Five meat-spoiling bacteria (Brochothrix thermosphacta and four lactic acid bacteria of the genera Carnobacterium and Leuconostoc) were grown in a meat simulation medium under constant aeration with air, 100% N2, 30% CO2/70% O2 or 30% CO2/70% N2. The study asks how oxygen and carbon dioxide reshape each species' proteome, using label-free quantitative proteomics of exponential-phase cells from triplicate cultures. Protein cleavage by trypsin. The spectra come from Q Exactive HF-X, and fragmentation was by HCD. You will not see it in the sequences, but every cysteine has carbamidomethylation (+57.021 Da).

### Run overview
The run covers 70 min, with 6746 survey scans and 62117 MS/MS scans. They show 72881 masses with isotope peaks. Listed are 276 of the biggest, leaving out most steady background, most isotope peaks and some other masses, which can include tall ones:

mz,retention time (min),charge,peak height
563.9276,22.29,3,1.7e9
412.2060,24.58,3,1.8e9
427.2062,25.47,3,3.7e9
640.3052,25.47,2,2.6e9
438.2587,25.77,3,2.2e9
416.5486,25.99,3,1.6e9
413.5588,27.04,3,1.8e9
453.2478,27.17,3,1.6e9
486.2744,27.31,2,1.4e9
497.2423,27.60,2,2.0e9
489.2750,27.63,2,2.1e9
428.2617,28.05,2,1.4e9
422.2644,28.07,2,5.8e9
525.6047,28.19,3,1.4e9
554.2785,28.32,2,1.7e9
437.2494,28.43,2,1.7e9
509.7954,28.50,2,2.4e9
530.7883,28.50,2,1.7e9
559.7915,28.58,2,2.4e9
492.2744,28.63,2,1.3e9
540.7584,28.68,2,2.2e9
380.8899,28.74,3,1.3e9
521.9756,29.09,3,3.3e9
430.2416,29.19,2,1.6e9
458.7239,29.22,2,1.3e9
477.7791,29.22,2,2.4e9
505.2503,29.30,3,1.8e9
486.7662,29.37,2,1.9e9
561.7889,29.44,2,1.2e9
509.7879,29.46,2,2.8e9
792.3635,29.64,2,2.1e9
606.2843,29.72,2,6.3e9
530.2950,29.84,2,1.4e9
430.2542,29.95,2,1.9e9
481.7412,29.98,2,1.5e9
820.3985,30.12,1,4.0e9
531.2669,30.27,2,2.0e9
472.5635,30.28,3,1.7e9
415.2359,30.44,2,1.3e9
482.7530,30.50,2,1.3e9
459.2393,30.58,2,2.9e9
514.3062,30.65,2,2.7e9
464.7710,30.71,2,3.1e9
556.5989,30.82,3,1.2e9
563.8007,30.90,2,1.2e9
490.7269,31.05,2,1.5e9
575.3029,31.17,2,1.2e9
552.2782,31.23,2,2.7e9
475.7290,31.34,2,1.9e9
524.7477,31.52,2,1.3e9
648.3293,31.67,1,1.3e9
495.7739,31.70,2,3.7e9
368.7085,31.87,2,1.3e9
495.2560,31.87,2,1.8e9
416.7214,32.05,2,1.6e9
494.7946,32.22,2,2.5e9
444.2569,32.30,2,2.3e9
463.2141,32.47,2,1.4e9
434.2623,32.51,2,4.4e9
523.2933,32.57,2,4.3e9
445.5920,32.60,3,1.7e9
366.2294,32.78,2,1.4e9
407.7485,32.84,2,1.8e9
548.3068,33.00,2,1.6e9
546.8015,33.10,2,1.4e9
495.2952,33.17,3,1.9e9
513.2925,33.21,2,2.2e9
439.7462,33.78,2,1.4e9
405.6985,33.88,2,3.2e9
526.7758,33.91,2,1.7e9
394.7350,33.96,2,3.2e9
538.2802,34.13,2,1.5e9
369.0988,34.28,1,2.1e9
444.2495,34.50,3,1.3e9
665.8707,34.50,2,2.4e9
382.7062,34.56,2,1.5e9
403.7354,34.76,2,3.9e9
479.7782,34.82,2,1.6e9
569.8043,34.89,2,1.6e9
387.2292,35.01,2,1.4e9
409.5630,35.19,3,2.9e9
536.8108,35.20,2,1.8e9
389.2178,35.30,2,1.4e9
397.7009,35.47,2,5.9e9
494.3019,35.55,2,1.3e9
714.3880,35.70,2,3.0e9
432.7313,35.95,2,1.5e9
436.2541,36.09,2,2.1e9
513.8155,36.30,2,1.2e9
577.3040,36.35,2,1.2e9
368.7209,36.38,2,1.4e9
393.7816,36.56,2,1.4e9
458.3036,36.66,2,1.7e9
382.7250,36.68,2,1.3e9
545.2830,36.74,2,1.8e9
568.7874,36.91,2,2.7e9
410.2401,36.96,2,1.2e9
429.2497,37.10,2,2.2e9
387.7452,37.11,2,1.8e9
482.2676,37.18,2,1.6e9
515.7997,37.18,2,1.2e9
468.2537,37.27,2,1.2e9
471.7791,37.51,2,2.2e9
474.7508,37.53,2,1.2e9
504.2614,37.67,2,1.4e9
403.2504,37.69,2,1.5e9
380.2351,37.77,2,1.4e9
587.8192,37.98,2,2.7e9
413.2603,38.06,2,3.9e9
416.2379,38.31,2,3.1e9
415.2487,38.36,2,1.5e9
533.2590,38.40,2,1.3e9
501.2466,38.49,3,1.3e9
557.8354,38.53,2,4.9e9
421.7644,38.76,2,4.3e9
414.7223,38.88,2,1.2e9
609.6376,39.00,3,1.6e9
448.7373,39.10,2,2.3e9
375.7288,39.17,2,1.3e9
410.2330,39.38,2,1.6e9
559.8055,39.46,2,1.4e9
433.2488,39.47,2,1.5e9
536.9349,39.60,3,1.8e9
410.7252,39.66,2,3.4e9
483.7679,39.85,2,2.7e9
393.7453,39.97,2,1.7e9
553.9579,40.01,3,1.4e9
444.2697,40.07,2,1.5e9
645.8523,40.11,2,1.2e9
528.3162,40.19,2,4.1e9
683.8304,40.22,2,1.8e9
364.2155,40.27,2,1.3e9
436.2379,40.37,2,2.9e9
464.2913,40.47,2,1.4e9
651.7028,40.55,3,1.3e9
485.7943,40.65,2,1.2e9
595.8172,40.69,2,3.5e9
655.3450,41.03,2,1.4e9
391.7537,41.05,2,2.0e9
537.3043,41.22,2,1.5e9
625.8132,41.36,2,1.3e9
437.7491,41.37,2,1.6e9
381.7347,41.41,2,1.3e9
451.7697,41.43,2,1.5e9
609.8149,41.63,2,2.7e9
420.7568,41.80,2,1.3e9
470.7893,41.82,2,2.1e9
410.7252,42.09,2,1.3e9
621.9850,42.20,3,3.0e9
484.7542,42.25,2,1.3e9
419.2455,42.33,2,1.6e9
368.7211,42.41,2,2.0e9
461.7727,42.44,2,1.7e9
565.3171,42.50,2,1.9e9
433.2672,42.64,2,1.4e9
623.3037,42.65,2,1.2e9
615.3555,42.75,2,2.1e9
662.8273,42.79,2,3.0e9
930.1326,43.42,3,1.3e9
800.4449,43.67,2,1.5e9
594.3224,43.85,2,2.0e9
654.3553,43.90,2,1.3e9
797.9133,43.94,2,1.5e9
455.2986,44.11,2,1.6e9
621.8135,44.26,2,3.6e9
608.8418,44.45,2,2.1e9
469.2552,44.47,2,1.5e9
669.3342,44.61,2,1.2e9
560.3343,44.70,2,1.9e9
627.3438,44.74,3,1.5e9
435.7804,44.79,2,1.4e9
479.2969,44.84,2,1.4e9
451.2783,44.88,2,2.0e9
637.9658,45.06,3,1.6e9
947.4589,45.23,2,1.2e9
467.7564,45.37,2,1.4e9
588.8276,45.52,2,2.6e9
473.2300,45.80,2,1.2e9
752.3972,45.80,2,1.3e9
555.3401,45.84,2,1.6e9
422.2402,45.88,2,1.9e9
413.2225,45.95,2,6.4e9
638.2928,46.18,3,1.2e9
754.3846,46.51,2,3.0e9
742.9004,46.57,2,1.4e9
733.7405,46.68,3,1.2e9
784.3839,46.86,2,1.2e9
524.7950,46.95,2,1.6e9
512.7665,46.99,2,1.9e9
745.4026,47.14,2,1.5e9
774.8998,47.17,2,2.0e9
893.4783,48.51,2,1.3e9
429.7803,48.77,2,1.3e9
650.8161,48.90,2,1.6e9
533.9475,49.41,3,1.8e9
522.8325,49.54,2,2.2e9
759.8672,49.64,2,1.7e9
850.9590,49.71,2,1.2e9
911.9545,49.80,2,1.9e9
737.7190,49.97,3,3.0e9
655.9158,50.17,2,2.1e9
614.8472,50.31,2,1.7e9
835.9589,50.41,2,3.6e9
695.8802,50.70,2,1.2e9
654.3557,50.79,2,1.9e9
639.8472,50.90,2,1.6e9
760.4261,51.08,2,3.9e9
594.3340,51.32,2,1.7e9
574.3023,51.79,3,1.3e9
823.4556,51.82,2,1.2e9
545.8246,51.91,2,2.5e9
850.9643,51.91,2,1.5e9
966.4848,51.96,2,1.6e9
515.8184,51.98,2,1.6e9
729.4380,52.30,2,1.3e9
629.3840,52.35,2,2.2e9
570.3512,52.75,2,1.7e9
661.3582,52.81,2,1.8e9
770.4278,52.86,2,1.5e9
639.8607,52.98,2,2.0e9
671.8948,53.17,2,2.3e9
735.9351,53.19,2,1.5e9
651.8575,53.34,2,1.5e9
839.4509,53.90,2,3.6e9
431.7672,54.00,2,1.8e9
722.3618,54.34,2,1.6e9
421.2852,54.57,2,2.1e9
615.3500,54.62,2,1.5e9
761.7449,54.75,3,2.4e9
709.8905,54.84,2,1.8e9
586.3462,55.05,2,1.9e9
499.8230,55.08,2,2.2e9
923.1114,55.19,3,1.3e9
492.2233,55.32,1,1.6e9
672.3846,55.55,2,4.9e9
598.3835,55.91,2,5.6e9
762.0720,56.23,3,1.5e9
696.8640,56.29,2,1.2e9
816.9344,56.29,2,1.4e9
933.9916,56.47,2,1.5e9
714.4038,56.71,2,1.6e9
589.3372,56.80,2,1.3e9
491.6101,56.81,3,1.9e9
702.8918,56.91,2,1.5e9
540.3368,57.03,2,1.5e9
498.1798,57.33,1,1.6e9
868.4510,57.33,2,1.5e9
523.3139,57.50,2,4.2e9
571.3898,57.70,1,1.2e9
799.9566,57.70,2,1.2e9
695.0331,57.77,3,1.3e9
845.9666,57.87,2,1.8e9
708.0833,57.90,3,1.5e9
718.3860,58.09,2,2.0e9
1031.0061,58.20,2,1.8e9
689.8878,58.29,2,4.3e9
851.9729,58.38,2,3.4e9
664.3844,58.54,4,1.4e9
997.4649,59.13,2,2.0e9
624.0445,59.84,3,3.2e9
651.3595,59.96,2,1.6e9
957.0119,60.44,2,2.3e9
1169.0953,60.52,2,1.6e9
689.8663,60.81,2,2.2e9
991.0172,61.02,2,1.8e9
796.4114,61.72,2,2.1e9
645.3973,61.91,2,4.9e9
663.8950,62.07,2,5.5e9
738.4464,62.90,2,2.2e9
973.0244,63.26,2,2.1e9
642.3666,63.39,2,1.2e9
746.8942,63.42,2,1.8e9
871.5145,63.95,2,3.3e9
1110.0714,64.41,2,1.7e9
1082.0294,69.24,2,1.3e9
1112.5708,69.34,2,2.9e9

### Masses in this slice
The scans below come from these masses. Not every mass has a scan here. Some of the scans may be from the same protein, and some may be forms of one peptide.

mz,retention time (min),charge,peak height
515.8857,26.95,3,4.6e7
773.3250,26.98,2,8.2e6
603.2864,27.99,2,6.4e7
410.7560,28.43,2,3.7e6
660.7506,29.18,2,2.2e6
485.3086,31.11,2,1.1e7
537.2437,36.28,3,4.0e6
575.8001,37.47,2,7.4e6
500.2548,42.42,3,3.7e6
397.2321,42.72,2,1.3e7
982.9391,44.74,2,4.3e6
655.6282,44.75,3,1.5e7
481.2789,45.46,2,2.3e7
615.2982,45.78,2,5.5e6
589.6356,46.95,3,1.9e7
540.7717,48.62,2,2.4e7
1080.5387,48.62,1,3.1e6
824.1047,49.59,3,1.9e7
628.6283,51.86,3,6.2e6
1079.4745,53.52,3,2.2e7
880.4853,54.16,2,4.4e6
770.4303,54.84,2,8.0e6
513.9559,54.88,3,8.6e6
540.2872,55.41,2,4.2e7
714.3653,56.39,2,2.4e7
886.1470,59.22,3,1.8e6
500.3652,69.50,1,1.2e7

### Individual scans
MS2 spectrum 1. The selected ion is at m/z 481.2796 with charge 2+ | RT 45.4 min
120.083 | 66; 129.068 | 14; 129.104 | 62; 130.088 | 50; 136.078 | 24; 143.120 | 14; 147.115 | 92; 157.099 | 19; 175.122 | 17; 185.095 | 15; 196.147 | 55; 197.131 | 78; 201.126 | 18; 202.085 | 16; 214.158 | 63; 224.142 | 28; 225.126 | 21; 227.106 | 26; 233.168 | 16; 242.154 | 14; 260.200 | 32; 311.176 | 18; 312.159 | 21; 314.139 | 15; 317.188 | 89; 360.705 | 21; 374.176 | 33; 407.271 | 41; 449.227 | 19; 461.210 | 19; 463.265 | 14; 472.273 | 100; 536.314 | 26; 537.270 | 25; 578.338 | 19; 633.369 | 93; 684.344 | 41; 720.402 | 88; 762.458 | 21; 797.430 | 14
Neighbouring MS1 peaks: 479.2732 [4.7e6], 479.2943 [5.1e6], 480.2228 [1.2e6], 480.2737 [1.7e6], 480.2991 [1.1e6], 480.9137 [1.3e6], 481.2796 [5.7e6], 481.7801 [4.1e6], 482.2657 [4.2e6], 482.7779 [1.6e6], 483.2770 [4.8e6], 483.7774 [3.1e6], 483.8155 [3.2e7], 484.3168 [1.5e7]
Fragment assignments:
| m/z | ion |
|---|---|
| 147.115 | y1 +K |
| 260.200 | y2 +L |
| 407.271 | y3 +F |
| 536.314 | y4 +E |
| 633.369 | y5 +P |
| 317.188 | y5++ |
| 720.402 | y6 +S |
| 360.705 | y6++ |
| 242.154 | b2 +QL |
| 129.104 | y1-H2O |
| 130.088 | y1-NH3 |
| 224.142 | b2-H2O |
| 225.126 | b2-NH3 |
| 311.176 | b3-H2O |
| 312.159 | b3-NH3 |
| 537.270 | b5-H2O |
| 684.344 | b6-H2O |
| 797.430 | b7-H2O |
| 214.158 | a2 |
| 472.273 | precursor-H2O++ |
| 157.099 | SP-CO internal |
| 185.095 | SP internal |
| 201.126 | LS internal |
| 227.106 | PE internal |
| 314.139 | SPE internal |
| 374.176 | PEF internal |
| 461.210 | SPEF internal |
| 120.083 | Imm-F |
Best match: QLSPEFLK [almost certain, 99%]
From: Topological determinant of cell division (CKN69_00355, A0A7Z8G690)

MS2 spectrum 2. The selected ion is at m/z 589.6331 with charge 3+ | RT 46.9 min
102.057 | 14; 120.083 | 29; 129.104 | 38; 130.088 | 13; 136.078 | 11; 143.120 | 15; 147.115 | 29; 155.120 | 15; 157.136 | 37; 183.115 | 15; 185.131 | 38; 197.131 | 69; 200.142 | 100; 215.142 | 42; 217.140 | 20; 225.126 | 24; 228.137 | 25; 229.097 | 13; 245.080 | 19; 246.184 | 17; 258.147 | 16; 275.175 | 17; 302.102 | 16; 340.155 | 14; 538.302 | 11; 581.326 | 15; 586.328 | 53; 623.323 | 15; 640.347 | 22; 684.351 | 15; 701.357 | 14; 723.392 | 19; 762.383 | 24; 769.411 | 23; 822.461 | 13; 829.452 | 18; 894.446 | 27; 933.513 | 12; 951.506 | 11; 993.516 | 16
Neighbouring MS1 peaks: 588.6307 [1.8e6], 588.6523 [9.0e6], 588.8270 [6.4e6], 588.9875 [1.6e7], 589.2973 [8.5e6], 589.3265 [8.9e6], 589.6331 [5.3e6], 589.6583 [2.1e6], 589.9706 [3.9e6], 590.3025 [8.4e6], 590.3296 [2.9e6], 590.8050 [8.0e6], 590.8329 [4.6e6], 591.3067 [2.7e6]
Fragment assignments:
| m/z | ion |
|---|---|
| 147.115 | y1 +K |
| 246.184 | y2 +V |
| 586.328 | y5 +PNE |
| 701.357 | y6 +D |
| 829.452 | y7 +K |
| 538.302 | y9++ +FV |
| 640.347 | y11++ +GF |
| 762.383 | y13++ +DE |
| 129.104 | y1-H2O |
| 130.088 | y1-NH3 |
| 225.126 | b2-H2O |
| 340.155 | b3-H2O |
| 102.057 | a1 |
| 215.142 | a2 |
| 302.102 | DEG internal |
| 120.083 | Imm-F |
Best match: ELDEGFFVKDPNEVK with an M+1 precursor [almost certain, 99%]
From: Peptidase U32 (CKN69_04770, A0A7Z8G4Z5)

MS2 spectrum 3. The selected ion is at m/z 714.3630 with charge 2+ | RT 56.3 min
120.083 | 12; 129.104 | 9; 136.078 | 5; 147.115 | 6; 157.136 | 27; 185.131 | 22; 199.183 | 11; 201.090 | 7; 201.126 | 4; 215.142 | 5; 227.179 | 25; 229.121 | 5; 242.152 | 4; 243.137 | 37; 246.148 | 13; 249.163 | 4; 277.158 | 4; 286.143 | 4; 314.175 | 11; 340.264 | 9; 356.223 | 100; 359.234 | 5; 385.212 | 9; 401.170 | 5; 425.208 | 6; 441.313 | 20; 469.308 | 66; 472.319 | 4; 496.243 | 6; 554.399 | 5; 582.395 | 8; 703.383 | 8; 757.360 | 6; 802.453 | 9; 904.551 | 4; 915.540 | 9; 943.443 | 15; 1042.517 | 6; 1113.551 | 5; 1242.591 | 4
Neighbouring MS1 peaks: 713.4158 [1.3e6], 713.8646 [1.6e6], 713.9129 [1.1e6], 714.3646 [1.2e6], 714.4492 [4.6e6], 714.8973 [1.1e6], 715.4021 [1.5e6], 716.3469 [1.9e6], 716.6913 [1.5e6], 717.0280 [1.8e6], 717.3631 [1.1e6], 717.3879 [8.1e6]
Fragment assignments:
| m/z | ion |
|---|---|
| 147.115 | y1 +K |
| 425.208 | y3 +YD |
| 496.243 | y4 +A |
| 185.131 | b2 +AL |
| 314.175 | b3 +E |
| 385.212 | b4 +A |
| 129.104 | y1-H2O |
| 157.136 | a2 |
| 120.083 | Imm-F |
| 136.078 | Imm-Y |
Best match: ALEAVWDFAYDK [more likely than not, 70%] / none of these [less likely, 30%]
From: Anaerobic ribonucleoside-triphosphate reductase (CKN69_08255, A0A7Z8CYQ0), if the peptide is right
Apparently also in the isolation window: GDLDILVATDVAAR/2 at m/z 714.90, with b3 286.143, b4 401.170, y7 703.383, y8 802.453, y9 915.540

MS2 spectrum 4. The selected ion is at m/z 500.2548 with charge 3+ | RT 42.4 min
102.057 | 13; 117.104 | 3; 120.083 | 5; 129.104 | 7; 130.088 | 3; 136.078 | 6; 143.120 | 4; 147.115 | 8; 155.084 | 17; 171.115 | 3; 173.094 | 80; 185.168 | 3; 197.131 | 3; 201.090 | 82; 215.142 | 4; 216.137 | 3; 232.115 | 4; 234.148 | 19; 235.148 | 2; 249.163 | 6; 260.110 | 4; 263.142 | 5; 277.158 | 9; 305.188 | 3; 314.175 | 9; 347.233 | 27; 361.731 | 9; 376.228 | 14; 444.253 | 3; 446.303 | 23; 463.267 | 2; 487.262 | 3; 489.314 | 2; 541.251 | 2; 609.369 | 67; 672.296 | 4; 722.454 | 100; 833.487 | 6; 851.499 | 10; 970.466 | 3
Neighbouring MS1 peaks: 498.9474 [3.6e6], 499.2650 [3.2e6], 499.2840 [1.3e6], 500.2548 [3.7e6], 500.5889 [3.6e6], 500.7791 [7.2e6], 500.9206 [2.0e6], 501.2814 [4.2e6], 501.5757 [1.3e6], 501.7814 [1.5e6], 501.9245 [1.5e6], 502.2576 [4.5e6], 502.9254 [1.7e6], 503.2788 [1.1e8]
Fragment assignments:
| m/z | ion |
|---|---|
| 541.251 | y4 |
| 672.296 | y5 +M |
| 970.466 | y8 +NAI |
| 260.110 | b2 +VC |
| 232.115 | a2 |
Best match: VCVAVNAIMHNDR [highly likely, 90%]
From: a variant or close relative of Peptidase U32 (CKN69_04770, A0A7Z8G4Z5)

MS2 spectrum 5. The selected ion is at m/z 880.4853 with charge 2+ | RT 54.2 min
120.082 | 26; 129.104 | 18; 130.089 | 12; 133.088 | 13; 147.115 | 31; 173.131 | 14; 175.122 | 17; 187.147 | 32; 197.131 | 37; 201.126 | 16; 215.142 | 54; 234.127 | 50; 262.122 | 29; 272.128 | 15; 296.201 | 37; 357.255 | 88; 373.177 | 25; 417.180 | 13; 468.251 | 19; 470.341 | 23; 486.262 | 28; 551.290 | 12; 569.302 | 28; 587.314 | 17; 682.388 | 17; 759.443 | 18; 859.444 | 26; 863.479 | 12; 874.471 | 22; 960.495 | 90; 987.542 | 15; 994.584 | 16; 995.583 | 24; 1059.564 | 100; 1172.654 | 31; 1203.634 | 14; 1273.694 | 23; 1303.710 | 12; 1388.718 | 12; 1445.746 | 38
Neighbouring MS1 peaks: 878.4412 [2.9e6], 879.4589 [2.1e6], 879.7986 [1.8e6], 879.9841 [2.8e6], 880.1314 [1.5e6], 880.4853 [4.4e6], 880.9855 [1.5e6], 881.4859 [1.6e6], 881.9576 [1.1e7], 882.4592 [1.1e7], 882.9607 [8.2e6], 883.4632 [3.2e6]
Fragment assignments:
| m/z | ion |
|---|---|
| 147.115 | y1 +K |
| 357.255 | y3 +PI |
| 470.341 | y4 +L |
| 859.444 | y7 +CND |
| 960.495 | y8 +T |
| 1059.564 | y9 +V |
| 1172.654 | y10 +I |
| 1273.694 | y11 +T |
| 1388.718 | y12 +D |
| 1445.746 | y13 +G |
| 215.142 | b2 +LT |
| 486.262 | b5 +VGD |
| 587.314 | b6 +T |
| 129.104 | y1-H2O |
| 130.089 | y1-NH3 |
| 197.131 | b2-H2O |
| 296.201 | b3-H2O |
| 468.251 | b5-H2O |
| 569.302 | b6-H2O |
| 682.388 | b7-H2O |
| 187.147 | a2 |
| 173.131 | TV-CO internal |
| 201.126 | TV internal |
| 272.128 | VGD internal |
| 373.177 | TVGD internal |
Best match: LTVGDTIVTCNDLPIK with an M+1 precursor [almost certain, 99%]
From: Topological determinant of cell division (CKN69_00355, A0A7Z8G690)

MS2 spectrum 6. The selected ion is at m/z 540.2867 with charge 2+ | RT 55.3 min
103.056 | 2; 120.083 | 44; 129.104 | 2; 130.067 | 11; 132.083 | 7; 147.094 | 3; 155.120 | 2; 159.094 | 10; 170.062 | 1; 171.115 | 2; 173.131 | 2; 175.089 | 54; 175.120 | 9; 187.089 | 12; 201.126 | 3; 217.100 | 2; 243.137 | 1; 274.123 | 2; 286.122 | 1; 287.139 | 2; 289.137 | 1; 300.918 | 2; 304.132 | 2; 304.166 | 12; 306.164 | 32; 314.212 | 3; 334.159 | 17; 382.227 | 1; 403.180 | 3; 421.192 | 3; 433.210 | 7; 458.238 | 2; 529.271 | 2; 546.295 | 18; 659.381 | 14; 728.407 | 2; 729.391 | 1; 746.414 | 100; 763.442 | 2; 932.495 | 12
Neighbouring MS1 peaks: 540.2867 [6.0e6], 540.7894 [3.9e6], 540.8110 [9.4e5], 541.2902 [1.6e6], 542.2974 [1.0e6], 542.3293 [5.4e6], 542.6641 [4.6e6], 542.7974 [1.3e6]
Fragment assignments:
| m/z | ion |
|---|---|
| 175.120 | y1 +R |
| 304.166 | y2 +E |
| 433.210 | y3 +E |
| 546.295 | y4 +L |
| 659.381 | y5 +I |
| 746.414 | y6 +S |
| 932.495 | y7 +W |
| 334.159 | b2 +FW |
| 421.192 | b3 +S |
| 287.139 | y2-NH3 |
| 529.271 | y4-NH3 |
| 728.407 | y6-H2O |
| 729.391 | y6-NH3 |
| 458.238 | y7-NH3++ |
| 403.180 | b3-H2O |
| 306.164 | a2 |
| 173.131 | SI-CO internal |
| 201.126 | SI internal |
| 243.137 | LE internal |
| 274.123 | WS internal |
| 314.212 | SIL internal |
| 120.083 | Imm-F |
| 159.094 | Imm-W |
Best match: FWSILEER [almost certain, 99%]
From: Anaerobic ribonucleoside-triphosphate reductase (CKN69_08255, A0A7Z8CYQ0)

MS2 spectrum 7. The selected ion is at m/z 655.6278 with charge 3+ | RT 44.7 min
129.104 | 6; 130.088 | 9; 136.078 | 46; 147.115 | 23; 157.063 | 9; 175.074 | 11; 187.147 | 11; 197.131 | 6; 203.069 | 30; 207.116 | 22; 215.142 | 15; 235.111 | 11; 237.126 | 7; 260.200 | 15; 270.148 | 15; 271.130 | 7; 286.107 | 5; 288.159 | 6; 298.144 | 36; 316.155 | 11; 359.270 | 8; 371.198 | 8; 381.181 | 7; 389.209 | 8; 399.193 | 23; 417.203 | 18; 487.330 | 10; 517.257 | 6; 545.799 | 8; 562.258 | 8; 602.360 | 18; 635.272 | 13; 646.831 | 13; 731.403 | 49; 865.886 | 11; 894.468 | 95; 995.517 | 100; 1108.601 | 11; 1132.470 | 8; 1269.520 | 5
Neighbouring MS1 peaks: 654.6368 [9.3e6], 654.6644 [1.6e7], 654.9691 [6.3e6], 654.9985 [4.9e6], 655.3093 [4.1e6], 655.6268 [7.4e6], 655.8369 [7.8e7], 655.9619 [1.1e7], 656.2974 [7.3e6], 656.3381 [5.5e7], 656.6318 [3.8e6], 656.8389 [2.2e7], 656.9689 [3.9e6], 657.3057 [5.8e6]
Fragment assignments:
| m/z | ion |
|---|---|
| 517.257 | y4 |
| 1132.470 | y8 |
| 1269.520 | y9 +H |
| 635.272 | y9++ |
| 865.886 | y14++ |
| 235.111 | b2 +YA |
| 417.203 | b8++ |
| 207.116 | a2 |
| 136.078 | Imm-Y |
Best match: YASGGFIHYCEYPNMR [highly likely, 90%]
From: Anaerobic ribonucleoside-triphosphate reductase (CKN69_08255, A0A7Z8CYQ0)

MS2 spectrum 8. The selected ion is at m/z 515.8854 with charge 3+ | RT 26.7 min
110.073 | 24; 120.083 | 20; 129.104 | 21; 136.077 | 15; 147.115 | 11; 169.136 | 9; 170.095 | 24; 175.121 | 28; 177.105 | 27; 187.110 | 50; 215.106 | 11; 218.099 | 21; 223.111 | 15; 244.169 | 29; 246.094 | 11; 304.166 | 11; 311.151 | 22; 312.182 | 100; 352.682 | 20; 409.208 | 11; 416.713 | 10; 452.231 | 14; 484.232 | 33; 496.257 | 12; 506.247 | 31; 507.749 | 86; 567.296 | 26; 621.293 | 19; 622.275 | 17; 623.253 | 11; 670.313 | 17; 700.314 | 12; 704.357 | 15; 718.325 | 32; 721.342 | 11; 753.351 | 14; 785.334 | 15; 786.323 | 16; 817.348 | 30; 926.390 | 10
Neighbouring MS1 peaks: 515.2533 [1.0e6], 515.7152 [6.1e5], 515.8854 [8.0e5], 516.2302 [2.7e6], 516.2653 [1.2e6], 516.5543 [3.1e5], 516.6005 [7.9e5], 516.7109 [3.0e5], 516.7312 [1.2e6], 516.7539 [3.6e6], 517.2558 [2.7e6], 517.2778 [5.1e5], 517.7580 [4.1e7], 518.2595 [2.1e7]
Fragment assignments:
| m/z | ion |
|---|---|
| 147.115 | y1 +K |
| 244.169 | y2 +P |
| 496.257 | y4 +HD |
| 177.105 | a2 |
| 110.073 | Imm-H |
| 120.083 | Imm-F |
Best match: GFECPQCGNHDPK [highly likely, 90%]
From: Anaerobic ribonucleoside-triphosphate reductase (CKN69_08255, A0A7Z8CYQ0)

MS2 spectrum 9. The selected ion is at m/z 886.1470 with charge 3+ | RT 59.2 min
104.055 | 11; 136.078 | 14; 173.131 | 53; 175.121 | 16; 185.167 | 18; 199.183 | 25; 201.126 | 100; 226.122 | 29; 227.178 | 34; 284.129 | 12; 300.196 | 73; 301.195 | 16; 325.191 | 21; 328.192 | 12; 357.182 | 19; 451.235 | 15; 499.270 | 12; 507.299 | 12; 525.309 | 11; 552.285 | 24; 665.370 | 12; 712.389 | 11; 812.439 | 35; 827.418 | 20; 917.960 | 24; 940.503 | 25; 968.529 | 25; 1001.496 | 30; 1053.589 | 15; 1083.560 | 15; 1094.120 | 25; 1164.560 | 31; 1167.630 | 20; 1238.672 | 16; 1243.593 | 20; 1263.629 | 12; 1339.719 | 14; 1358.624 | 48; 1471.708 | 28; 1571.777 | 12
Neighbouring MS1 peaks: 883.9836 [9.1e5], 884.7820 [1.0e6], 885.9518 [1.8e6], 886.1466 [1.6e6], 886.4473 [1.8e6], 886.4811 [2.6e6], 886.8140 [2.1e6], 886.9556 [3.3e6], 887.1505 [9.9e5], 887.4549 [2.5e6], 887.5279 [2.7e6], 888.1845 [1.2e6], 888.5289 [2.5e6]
Fragment assignments:
| m/z | ion |
|---|---|
| 499.270 | y4 |
| 1001.496 | y9 |
| 1164.560 | y10 +Y |
| 1263.629 | y11 +V |
| 917.960 | y16++ |
| 227.178 | b2 +II |
| 199.183 | a2 |
| 104.055 | Imm-M |
| 136.078 | Imm-Y |
Best match: IIAPQVTVPTEMLVYGATCIHQSK [highly likely, 90%]
From: Peptidase U32 (CKN69_04770, A0A7Z8G4Z5)
Apparently also in the isolation window: TVVIDCDGVFLTFER/2 at m/z 885.95, with y1 175.121, b2 201.126, b3 300.196, y3 451.235, y4 552.285, y5 665.370, y6 812.439, y8 968.529, y9 1083.560, y10 1243.593, y11 1358.624, y12 1471.708

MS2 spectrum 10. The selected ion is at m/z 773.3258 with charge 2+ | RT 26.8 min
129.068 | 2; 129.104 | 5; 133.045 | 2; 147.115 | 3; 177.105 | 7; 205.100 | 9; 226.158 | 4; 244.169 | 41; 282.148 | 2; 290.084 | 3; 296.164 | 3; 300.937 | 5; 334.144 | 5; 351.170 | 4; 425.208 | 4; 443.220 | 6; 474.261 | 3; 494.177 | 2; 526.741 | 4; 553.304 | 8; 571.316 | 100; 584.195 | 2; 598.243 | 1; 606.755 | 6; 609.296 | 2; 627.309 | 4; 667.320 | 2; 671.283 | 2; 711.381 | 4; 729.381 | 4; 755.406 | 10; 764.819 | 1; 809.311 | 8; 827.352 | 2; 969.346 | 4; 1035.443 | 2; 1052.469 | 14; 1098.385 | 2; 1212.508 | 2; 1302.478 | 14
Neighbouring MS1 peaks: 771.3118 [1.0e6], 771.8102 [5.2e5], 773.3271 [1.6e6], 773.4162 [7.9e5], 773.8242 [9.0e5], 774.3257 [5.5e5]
Fragment assignments:
| m/z | ion |
|---|---|
| 147.115 | y1 +K |
| 244.169 | y2 +P |
| 667.320 | y6 |
| 827.352 | y7 +C |
| 1052.469 | y9 +PQ |
| 526.741 | y9++ |
| 1212.508 | y10 +C |
| 606.755 | y10++ |
| 671.283 | y11++ +E |
| 205.100 | b2 +GF |
| 334.144 | b3 +E |
| 494.177 | b4 +C |
| 1302.478 | b11 |
| 129.104 | y1-H2O |
| 226.158 | y2-H2O |
| 1035.443 | y9-NH3 |
| 598.243 | y10-NH3++ |
| 177.105 | a2 |
| 133.045 | Imm-C(cam) |
Best match: GFECPQCGNHDPK [almost certain, 99%]
From: Anaerobic ribonucleoside-triphosphate reductase (CKN69_08255, A0A7Z8CYQ0)

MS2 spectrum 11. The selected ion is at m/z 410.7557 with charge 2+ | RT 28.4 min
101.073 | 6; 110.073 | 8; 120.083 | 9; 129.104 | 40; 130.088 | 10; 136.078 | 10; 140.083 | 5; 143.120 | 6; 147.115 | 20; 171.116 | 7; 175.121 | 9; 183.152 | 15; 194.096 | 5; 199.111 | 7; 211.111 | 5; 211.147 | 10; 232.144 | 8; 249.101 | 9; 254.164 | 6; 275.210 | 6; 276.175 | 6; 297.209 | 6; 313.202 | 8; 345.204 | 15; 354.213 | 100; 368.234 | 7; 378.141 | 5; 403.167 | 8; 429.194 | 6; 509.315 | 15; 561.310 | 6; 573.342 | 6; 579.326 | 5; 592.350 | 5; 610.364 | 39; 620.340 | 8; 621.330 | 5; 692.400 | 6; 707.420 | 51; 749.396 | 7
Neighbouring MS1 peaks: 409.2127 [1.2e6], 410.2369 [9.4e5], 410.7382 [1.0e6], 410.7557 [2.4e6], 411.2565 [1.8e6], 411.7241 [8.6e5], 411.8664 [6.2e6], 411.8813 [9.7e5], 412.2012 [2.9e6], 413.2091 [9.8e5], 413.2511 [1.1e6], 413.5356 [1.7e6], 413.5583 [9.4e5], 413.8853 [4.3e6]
Fragment assignments:
| m/z | ion |
|---|---|
| 147.115 | y1 +K |
| 275.210 | y2 +K |
| 509.315 | y4 +SF |
| 610.364 | y5 +T |
| 707.420 | y6 +P |
| 354.213 | y6++ |
| 211.147 | b2 +LP |
| 129.104 | y1-H2O |
| 130.088 | y1-NH3 |
| 592.350 | y5-H2O |
| 345.204 | y6-H2O++ |
| 183.152 | a2 |
| 171.116 | PT-CO internal |
| 199.111 | PT internal |
| 276.175 | FK internal |
| 561.310 | PTSFK internal |
| 120.083 | Imm-F |
Best match: LPTSFKK [almost certain, 99%]
From: Peptidase U32 (CKN69_04770, A0A7Z8G4Z5)

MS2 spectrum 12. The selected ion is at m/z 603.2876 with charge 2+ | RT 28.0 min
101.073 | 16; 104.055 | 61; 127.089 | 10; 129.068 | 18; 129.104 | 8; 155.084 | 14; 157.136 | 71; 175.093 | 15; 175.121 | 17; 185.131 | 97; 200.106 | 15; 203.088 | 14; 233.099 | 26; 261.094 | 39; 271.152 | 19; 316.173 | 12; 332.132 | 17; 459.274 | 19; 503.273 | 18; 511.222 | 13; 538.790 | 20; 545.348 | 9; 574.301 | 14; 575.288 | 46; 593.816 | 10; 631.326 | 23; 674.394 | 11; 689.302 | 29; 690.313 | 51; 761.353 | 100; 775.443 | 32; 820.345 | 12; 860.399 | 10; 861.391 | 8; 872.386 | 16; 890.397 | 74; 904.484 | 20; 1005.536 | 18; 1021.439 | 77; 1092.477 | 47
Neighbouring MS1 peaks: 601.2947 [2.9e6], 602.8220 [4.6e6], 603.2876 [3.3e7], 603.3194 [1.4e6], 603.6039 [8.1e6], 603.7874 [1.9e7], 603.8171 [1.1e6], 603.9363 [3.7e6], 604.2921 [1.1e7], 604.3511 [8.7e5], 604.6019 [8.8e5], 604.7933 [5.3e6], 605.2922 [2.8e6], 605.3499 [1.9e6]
Fragment assignments:
| m/z | ion |
|---|---|
| 575.288 | y5 |
| 690.313 | y6 +D |
| 761.353 | y7 +A |
| 890.397 | y8 +E |
| 1021.439 | y9 +M |
| 511.222 | y9++ |
| 1092.477 | y10 +A |
| 185.131 | b2 +IA |
| 316.173 | b3 +M |
| 129.104 | y1-H2O |
| 872.386 | y8-H2O |
| 157.136 | a2 |
| 175.093 | AM-CO internal |
| 203.088 | AM internal |
| 233.099 | ME-CO internal |
| 261.094 | ME internal |
| 332.132 | AME internal |
| 101.073 | Imm-Q |
| 104.055 | Imm-M |
Best match: IAMEADGNQEK [almost certain, 99%]
From: Anaerobic ribonucleoside-triphosphate reductase (CKN69_08255, A0A7Z8CYQ0)

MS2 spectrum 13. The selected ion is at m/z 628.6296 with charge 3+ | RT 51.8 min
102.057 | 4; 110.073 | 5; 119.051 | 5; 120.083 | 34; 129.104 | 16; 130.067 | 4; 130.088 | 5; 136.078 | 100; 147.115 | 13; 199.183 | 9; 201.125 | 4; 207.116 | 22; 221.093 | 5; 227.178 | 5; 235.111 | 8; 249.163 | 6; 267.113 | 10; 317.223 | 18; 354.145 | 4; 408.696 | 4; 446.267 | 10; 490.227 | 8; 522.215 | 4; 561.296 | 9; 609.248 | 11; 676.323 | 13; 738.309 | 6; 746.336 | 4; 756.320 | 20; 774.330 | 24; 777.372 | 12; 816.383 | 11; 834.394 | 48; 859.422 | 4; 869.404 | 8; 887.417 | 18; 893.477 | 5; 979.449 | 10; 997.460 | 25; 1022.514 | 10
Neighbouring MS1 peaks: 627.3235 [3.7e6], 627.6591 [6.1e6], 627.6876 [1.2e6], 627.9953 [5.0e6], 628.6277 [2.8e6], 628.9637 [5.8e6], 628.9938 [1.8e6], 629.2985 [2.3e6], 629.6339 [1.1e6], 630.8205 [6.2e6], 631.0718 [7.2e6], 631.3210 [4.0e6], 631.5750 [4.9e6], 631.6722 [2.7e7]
Fragment assignments:
| m/z | ion |
|---|---|
| 147.115 | y1 +K |
| 317.223 | y3 +GL |
| 446.267 | y4 +E |
| 561.296 | y5 +D |
| 676.323 | y6 +N(deam) |
| 777.372 | y7 +T |
| 834.394 | y8 +G |
| 997.460 | y9 +Y |
| 267.113 | b2 +EH |
| 354.145 | b3 +S |
| 774.330 | b6 +WSF |
| 887.417 | b7 +L |
| 129.104 | y1-H2O |
| 130.088 | y1-NH3 |
| 816.383 | y8-H2O |
| 408.696 | y8-H2O++ |
| 979.449 | y9-H2O |
| 490.227 | y9-H2O++ |
| 522.215 | b4-H2O |
| 609.248 | b5-H2O |
| 756.320 | b6-H2O |
| 869.404 | b7-H2O |
| 102.057 | a1 |
| 746.336 | a6 |
| 859.422 | a7 |
| 207.116 | SF-CO internal |
| 221.093 | YG internal |
| 235.111 | SF internal |
| 110.073 | Imm-H |
| 120.083 | Imm-F |
| 136.078 | Imm-Y |
Best match: EHSWSFLYGTN(deam)DEGLK [almost certain, 99%]
From: Topological determinant of cell division (CKN69_00355, A0A7Z8G690)

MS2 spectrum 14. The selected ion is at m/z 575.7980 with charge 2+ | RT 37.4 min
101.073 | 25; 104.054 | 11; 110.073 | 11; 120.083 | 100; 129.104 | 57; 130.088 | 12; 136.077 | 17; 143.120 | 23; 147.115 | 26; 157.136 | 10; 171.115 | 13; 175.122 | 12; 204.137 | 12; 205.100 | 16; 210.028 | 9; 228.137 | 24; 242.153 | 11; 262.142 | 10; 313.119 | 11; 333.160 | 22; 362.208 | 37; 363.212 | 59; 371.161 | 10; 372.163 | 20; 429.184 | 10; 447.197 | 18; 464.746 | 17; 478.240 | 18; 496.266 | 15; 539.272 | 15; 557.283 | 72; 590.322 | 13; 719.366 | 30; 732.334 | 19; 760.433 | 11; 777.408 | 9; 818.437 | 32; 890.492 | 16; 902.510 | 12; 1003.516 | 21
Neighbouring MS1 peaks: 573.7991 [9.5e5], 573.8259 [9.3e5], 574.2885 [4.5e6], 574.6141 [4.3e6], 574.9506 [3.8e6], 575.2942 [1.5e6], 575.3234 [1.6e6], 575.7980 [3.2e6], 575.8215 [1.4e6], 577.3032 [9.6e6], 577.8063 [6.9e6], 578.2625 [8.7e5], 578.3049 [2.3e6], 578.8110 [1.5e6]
Fragment assignments:
| m/z | ion |
|---|---|
| 147.115 | y1 +K |
| 262.142 | y2 +D |
| 590.322 | y5 +NIT |
| 719.366 | y6 +E |
| 818.437 | y7 +V |
| 1003.516 | y9 +GQ |
| 205.100 | b2 +FG |
| 333.160 | b3 +Q |
| 129.104 | y1-H2O |
| 130.088 | y1-NH3 |
| 464.746 | y8-H2O++ |
| 101.073 | Imm-Q |
| 120.083 | Imm-F |
Best match: FGQVENITDK [almost certain, 99%]
From: Anaerobic ribonucleoside-triphosphate reductase (CKN69_08255, A0A7Z8CYQ0)

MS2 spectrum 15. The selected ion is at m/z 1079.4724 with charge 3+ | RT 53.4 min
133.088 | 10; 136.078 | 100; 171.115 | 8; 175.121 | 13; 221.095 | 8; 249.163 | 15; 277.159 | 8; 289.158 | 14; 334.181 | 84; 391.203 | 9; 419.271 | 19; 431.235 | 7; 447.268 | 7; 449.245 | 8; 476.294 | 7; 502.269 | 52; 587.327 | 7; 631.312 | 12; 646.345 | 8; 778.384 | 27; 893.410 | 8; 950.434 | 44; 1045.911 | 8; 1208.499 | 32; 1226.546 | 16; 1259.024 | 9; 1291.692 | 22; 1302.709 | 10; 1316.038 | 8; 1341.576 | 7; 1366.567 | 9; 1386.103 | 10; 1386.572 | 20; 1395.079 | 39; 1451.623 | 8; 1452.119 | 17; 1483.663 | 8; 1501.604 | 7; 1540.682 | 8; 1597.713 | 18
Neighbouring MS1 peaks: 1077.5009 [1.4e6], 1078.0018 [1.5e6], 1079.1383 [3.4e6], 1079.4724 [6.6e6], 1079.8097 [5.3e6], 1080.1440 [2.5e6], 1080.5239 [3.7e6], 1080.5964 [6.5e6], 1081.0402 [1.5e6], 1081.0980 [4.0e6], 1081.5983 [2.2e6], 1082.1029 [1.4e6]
Fragment assignments:
| m/z | ion |
|---|---|
| 175.121 | y1 +R |
| 502.269 | y4 +PTE |
| 631.312 | y5 +E |
| 778.384 | y6 +F |
| 893.410 | y7 +D |
| 950.434 | y8 +G |
| 1226.546 | y10 +FE |
| 1341.576 | y11 +D |
| 1501.604 | y12 +C |
| 1045.911 | y16++ |
| 1208.499 | y19++ +PID |
| 1259.024 | y20++ +T |
| 1316.038 | y21++ +N |
| 1366.567 | y22++ +T |
| 1395.079 | y23++ +G |
| 1451.623 | y24++ +L |
| 171.115 | b2 +IG |
| 334.181 | b3 +Y |
| 447.268 | b4 +L |
| 1386.572 | y23-NH3++ |
| 587.327 | b6-H2O |
| 419.271 | a4 |
| 221.095 | GY internal |
| 249.163 | YL-CO internal |
| 277.159 | YL internal |
| 391.203 | GYLG internal |
| 136.078 | Imm-Y |
| 1452.119 | y24++ M+1 |
Best match: IGYLGTNTPIDHCYECDFEGDFEPTER with an M+1 precursor [almost certain, 99%]
From: Anaerobic ribonucleoside-triphosphate reductase (CKN69_08255, A0A7Z8CYQ0)

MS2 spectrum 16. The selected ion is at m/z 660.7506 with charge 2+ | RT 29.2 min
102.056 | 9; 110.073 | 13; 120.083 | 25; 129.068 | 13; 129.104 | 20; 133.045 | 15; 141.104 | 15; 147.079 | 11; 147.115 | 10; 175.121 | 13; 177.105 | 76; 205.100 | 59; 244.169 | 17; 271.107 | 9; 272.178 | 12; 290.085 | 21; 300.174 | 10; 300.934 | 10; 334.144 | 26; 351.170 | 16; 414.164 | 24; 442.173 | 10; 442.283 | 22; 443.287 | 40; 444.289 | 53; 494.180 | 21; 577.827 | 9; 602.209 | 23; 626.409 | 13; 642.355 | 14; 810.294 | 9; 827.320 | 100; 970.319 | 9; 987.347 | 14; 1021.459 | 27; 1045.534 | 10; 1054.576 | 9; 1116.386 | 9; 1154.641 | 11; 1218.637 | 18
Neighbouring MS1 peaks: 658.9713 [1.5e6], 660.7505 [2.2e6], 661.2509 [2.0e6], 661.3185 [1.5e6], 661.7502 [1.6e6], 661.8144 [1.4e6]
Compared with scan 10, this peptide measures about 225.15 Da lighter. Shared peaks include that scan's b2, b3 and b4. Shifted by that mass, divided by the ion's charge: that scan's y6 to 442.173 (y4 here), y7 to 602.209 (y5 here), y9 to 827.320 (y7 here), y9++ to 414.164 (y7++ here), y10 to 987.347 (y8 here).
Fragment assignments:
| m/z | ion |
|---|---|
| 271.107 | y2 +HD |
| 442.173 | y4 +GN |
| 602.209 | y5 +C |
| 827.320 | y7 +PQ |
| 414.164 | y7++ |
| 987.347 | y8 +C |
| 1116.386 | y9 +E |
| 205.100 | b2 +GF |
| 334.144 | b3 +E |
| 494.180 | b4 +C |
| 810.294 | y7-NH3 |
| 970.319 | y8-NH3 |
| 177.105 | a2 |
| 290.085 | EC internal |
| 102.056 | Imm-E |
| 110.073 | Imm-H |
| 120.083 | Imm-F |
| 133.045 | Imm-C(cam) |
Best match: GFECPQCGNHD [almost certain, 99%]
From: Anaerobic ribonucleoside-triphosphate reductase (CKN69_08255, A0A7Z8CYQ0)

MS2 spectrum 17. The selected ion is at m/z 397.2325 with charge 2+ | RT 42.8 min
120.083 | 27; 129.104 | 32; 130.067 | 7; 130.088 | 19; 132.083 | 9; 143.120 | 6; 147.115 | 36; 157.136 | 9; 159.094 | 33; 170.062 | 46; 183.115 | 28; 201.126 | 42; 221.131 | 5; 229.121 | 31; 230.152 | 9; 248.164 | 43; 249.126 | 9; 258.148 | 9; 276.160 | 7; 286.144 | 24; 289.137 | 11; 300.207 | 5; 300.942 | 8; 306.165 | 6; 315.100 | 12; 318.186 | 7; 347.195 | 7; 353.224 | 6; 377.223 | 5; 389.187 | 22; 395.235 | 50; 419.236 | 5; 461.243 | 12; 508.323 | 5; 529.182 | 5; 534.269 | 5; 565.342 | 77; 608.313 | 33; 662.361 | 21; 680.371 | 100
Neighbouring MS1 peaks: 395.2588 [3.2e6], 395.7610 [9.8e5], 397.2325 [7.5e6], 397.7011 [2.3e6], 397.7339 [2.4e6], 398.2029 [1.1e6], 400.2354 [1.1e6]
Fragment assignments:
| m/z | ion |
|---|---|
| 147.115 | y1 +K |
| 248.164 | y2 +T |
| 395.235 | y3 +F |
| 508.323 | y4 +I |
| 565.342 | y5 +G |
| 680.371 | y6 +D |
| 229.121 | b2 +LD |
| 286.144 | b3 +G |
| 129.104 | y1-H2O |
| 130.088 | y1-NH3 |
| 230.152 | y2-H2O |
| 377.223 | y3-H2O |
| 662.361 | y6-H2O |
| 201.126 | a2 |
| 258.148 | a3 |
| 221.131 | FT-CO internal |
| 249.126 | FT internal |
| 318.186 | GIF internal |
| 419.236 | GIFT internal |
| 120.083 | Imm-F |
Best match: LDGIFTK [almost certain, 99%]
From: Peptidase U32 (CKN69_04770, A0A7Z8G4Z5)

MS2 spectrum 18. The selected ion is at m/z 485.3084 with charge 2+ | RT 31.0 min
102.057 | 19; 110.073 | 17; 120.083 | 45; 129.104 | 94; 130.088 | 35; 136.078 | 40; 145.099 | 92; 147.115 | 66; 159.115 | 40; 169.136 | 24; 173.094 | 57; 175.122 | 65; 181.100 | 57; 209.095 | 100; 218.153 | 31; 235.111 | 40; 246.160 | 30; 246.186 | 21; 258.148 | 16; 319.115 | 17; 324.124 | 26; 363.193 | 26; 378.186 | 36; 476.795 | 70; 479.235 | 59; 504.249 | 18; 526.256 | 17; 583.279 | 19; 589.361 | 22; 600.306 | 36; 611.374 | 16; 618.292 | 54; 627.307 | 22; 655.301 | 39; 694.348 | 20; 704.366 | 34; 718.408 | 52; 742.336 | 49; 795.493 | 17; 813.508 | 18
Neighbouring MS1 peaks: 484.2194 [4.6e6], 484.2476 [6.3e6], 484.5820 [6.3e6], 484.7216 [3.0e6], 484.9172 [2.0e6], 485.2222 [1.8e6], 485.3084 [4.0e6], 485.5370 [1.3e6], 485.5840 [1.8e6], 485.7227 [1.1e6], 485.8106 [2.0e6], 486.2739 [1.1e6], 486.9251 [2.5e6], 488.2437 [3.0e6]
Fragment assignments:
| m/z | ion |
|---|---|
| 175.122 | y1 +R |
| 246.160 | y2 +A |
| 813.508 | y9 |
| 611.374 | b7 |
| 795.493 | b9 +LA |
| 476.795 | precursor-NH3++ |
Best match: RGAVGAVLAR [highly likely, 90%]
From: Peptidase U32 (CKN69_04770, A0A7Z8G4Z5)
Apparently also in the isolation window: LKEDNPVEYSEK/3 at m/z 484.25, with y1 147.115, y3 363.193, y4 526.256, b5 600.306, y5 655.301

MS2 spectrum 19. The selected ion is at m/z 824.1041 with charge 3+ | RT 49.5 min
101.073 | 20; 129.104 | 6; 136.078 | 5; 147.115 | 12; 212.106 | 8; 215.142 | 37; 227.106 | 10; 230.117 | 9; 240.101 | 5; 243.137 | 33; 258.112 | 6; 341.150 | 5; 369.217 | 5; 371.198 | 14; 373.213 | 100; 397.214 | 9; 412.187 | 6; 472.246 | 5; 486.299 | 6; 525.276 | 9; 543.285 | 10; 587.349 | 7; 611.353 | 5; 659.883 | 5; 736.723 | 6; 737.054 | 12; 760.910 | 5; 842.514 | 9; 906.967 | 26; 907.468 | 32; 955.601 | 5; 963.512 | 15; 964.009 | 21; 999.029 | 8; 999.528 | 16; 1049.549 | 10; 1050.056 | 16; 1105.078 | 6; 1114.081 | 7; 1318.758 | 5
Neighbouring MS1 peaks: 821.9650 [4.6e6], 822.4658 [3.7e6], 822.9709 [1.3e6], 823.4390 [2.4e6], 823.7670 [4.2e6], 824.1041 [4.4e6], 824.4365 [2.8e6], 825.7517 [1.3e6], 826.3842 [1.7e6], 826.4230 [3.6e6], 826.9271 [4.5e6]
Fragment assignments:
| m/z | ion |
|---|---|
| 147.115 | y1 +K |
| 373.213 | y3 +PE |
| 486.299 | y4 +I |
| 587.349 | y5 +T |
| 842.514 | y8 +GVV |
| 955.601 | y9 +I |
| 611.353 | y11++ +HE |
| 1318.758 | y12 +P |
| 659.883 | y12++ |
| 760.910 | y14++ +DS |
| 906.967 | y16++ +YE |
| 963.512 | y17++ +I |
| 999.029 | y18++ +A |
| 1049.549 | y19++ +T |
| 243.137 | b2 +LE |
| 371.198 | b3 +Q |
| 472.246 | b4 +T |
| 543.285 | b5 +A |
| 129.104 | y1-H2O |
| 1105.078 | y20-NH3++ |
| 525.276 | b5-H2O |
| 215.142 | a2 |
| 212.106 | QT-H2O internal |
| 227.106 | PE internal |
| 230.117 | QT internal |
| 240.101 | EQ-H2O internal |
| 258.112 | EQ internal |
| 101.073 | Imm-Q |
| 136.078 | Imm-Y |
| 907.468 | y16++ M+1 |
| 964.009 | y17++ M+1 |
| 999.528 | y18++ M+1 |
| 1050.056 | y19++ M+1 |
Best match: LEQTAIYEDSPHEIGVVTIPEK with an M+2 precursor [almost certain, 99%]
From: Topological determinant of cell division (CKN69_00355, A0A7Z8G690)

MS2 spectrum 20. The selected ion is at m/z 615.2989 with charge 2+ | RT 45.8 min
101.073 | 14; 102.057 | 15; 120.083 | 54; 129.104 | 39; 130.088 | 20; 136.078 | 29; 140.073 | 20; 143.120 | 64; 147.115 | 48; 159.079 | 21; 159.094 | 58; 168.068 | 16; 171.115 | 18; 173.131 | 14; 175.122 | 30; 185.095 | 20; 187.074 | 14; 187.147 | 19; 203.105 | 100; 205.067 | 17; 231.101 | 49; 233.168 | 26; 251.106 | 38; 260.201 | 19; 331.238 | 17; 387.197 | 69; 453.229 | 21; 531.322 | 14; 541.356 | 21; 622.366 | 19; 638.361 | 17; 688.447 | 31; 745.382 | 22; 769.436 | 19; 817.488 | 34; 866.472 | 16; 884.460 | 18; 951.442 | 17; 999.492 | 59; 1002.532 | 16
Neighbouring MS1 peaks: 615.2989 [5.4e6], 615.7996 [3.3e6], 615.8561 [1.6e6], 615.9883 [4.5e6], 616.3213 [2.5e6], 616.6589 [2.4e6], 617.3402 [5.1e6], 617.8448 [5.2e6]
Fragment assignments:
| m/z | ion |
|---|---|
| 147.115 | y1 +K |
| 260.201 | y2 +L |
| 331.238 | y3 +A |
| 622.366 | y5 +YQ |
| 769.436 | y6 +F |
| 884.460 | y7 +D |
| 999.492 | y8 +D |
| 231.101 | b2 +TE |
| 129.104 | y1-H2O |
| 130.088 | y1-NH3 |
| 203.105 | a2 |
| 101.073 | Imm-Q |
| 102.057 | Imm-E |
| 120.083 | Imm-F |
| 136.078 | Imm-Y |
Best match: TEDDFYQALK [almost certain, 99%]
From: Topological determinant of cell division (CKN69_00355, A0A7Z8G690)

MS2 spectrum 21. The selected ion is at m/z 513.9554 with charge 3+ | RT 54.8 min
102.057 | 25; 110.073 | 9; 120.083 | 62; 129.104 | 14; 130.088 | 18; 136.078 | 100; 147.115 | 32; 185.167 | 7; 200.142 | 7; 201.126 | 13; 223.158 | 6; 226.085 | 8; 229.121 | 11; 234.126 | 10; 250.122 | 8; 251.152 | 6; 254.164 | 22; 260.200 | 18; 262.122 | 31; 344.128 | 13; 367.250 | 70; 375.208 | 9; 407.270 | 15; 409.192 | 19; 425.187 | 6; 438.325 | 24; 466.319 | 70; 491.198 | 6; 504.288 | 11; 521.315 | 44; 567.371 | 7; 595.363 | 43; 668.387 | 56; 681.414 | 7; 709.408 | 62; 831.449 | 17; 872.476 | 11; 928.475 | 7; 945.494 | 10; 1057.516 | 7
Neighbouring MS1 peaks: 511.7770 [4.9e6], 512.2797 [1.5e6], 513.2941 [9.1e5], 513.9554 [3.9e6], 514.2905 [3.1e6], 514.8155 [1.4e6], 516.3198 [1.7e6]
Fragment assignments:
| m/z | ion |
|---|---|
| 147.115 | y1 +K |
| 260.200 | y2 +I |
| 407.270 | y3 +F |
| 521.315 | y4 +N |
| 668.387 | y5 +F |
| 831.449 | y6 +Y |
| 945.494 | y7 +N |
| 254.164 | b2 +RP |
| 367.250 | b3 +L |
| 466.319 | b4 +V |
| 595.363 | b5 +E |
| 709.408 | b6 +N |
| 872.476 | b7 +Y |
| 129.104 | y1-H2O |
| 130.088 | y1-NH3 |
| 504.288 | y4-NH3 |
| 928.475 | y7-NH3 |
| 1057.516 | y8-NH3 |
| 438.325 | a4 |
| 567.371 | a5 |
| 681.414 | a6 |
| 201.126 | VE-CO internal |
| 229.121 | VE internal |
| 234.126 | FN-CO internal |
| 262.122 | FN internal |
| 375.208 | NFI internal |
| 409.192 | FNF internal |
| 425.187 | NYF internal |
| 102.057 | Imm-E |
| 120.083 | Imm-F |
| 136.078 | Imm-Y |
Best match: RPLVENYFNFIK [almost certain, 99%]
From: Peptidase U32 (CKN69_04770, A0A7Z8G4Z5)

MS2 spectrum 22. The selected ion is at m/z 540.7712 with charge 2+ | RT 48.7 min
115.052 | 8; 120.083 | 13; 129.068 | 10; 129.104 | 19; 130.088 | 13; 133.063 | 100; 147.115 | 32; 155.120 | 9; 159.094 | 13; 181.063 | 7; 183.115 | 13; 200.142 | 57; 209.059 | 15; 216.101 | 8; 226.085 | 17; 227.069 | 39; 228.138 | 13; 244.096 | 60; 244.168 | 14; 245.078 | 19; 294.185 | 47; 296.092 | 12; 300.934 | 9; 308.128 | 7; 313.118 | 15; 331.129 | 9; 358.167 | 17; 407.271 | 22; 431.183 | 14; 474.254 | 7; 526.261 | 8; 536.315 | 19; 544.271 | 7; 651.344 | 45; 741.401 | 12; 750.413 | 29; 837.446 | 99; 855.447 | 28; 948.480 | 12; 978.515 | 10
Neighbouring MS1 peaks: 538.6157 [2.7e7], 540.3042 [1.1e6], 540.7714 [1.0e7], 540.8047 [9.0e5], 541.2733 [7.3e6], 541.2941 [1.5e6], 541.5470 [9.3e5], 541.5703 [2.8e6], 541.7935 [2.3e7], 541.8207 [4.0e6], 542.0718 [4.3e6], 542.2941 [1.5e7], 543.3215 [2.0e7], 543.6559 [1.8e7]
Fragment assignments:
| m/z | ion |
|---|---|
| 147.115 | y1 +K |
| 294.185 | y2 +F |
| 407.271 | y3 +L |
| 536.315 | y4 +E |
| 651.344 | y5 +D |
| 750.413 | y6 +V |
| 837.446 | y7 +S |
| 244.096 | b2 +DQ |
| 331.129 | b3 +S |
| 129.104 | y1-H2O |
| 130.088 | y1-NH3 |
| 948.480 | y8-NH3 |
| 474.254 | y8-H2O++ |
| 226.085 | b2-H2O |
| 227.069 | b2-NH3 |
| 313.118 | b3-H2O |
| 216.101 | a2 |
| 245.078 | DE internal |
| 358.167 | DEL internal |
| 431.183 | SVDE internal |
| 120.083 | Imm-F |
Best match: DQSVDELFK [almost certain, 99%]
From: Anaerobic ribonucleoside-triphosphate reductase (CKN69_08255, A0A7Z8CYQ0)

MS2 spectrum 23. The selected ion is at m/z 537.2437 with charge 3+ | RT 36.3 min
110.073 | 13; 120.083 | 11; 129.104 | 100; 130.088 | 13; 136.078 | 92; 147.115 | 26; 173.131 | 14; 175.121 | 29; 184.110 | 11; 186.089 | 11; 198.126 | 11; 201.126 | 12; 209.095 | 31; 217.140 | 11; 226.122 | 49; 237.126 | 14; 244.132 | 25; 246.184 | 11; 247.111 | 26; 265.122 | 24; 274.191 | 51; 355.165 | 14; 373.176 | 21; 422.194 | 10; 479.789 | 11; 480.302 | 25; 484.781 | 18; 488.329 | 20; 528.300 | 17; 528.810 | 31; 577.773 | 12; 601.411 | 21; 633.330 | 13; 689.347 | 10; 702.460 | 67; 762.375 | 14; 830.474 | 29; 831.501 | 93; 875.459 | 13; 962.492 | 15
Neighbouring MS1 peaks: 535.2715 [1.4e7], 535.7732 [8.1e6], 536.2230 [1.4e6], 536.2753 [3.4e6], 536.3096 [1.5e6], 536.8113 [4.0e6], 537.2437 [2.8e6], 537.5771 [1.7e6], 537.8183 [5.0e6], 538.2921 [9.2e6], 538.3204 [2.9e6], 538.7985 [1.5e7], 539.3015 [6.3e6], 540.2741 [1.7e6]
Fragment assignments:
| m/z | ion |
|---|---|
| 175.121 | y1 +R |
| 274.191 | y2 +V |
| 689.347 | y5 +HYD |
| 577.773 | y9++ |
| 265.122 | a2 |
| 110.073 | Imm-H |
| 136.078 | Imm-Y |
Best match: EYYTNSYHYDVR [highly likely, 90%]
From: Anaerobic ribonucleoside-triphosphate reductase (CKN69_08255, A0A7Z8CYQ0)

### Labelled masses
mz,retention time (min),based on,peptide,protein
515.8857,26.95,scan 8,GFECPQCGNHDPK,Anaerobic ribonucleoside-triphosphate reductase (A0A7Z8CYQ0)
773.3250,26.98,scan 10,GFECPQCGNHDPK,Anaerobic ribonucleoside-triphosphate reductase (A0A7Z8CYQ0)
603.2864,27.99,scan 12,IAMEADGNQEK,Anaerobic ribonucleoside-triphosphate reductase (A0A7Z8CYQ0)
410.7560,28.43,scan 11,LPTSFKK,Peptidase U32 (A0A7Z8G4Z5)
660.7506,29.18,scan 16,GFECPQCGNHD,Anaerobic ribonucleoside-triphosphate reductase (A0A7Z8CYQ0)
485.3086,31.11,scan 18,RGAVGAVLAR,Peptidase U32 (A0A7Z8G4Z5)
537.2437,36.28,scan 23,EYYTNSYHYDVR,Anaerobic ribonucleoside-triphosphate reductase (A0A7Z8CYQ0)
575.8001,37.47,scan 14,FGQVENITDK,Anaerobic ribonucleoside-triphosphate reductase (A0A7Z8CYQ0)
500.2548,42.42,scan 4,VCVAVNAIMHNDR,a variant or close relative of Peptidase U32 (A0A7Z8G4Z5)
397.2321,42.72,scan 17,LDGIFTK,Peptidase U32 (A0A7Z8G4Z5)
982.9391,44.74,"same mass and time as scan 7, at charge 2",YASGGFIHYCEYPNMR,Anaerobic ribonucleoside-triphosphate reductase (A0A7Z8CYQ0)
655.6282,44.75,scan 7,YASGGFIHYCEYPNMR,Anaerobic ribonucleoside-triphosphate reductase (A0A7Z8CYQ0)
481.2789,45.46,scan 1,QLSPEFLK,Topological determinant of cell division (A0A7Z8G690)
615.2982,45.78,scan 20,TEDDFYQALK,Topological determinant of cell division (A0A7Z8G690)
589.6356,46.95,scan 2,ELDEGFFVKDPNEVK with an M+1 precursor,Peptidase U32 (A0A7Z8G4Z5)
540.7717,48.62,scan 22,DQSVDELFK,Anaerobic ribonucleoside-triphosphate reductase (A0A7Z8CYQ0)
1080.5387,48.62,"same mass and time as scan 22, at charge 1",DQSVDELFK,Anaerobic ribonucleoside-triphosphate reductase (A0A7Z8CYQ0)
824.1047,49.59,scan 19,LEQTAIYEDSPHEIGVVTIPEK with an M+2 precursor,Topological determinant of cell division (A0A7Z8G690)
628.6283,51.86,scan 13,EHSWSFLYGTN(deam)DEGLK,Topological determinant of cell division (A0A7Z8G690)
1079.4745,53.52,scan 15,IGYLGTNTPIDHCYECDFEGDFEPTER with an M+1 precursor,Anaerobic ribonucleoside-triphosphate reductase (A0A7Z8CYQ0)
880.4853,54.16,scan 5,LTVGDTIVTCNDLPIK with an M+1 precursor,Topological determinant of cell division (A0A7Z8G690)
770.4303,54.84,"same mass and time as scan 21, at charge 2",RPLVENYFNFIK,Peptidase U32 (A0A7Z8G4Z5)
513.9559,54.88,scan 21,RPLVENYFNFIK,Peptidase U32 (A0A7Z8G4Z5)
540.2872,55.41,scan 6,FWSILEER,Anaerobic ribonucleoside-triphosphate reductase (A0A7Z8CYQ0)
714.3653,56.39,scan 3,ALEAVWDFAYDK (uncertain),"Anaerobic ribonucleoside-triphosphate reductase (A0A7Z8CYQ0), if the peptide is right"
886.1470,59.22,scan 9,IIAPQVTVPTEMLVYGATCIHQSK,Peptidase U32 (A0A7Z8G4Z5)
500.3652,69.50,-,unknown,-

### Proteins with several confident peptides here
- Scans 1, 5, 13, 19 and 20: 5 peptides of Topological determinant of cell division (CKN69_00355, A0A7Z8G690). These scans cover residues 174-181, 301-316, 331-356 and 375-396 of its 398 residues.
- Scans 2, 4, 9, 11, 17, 18 and 21: 7 peptides of Peptidase U32 (CKN69_04770, A0A7Z8G4Z5) or of its close relatives.
- Scans 6, 7, 8, 10, 12, 14, 15, 16, 22 and 23: 9 peptides of Anaerobic ribonucleoside-triphosphate reductase (CKN69_08255, A0A7Z8CYQ0). These scans cover residues 440-458, 497-505, 584-605, 623-638 and 655-694 of its 730 residues. Scan 3 may belong here too.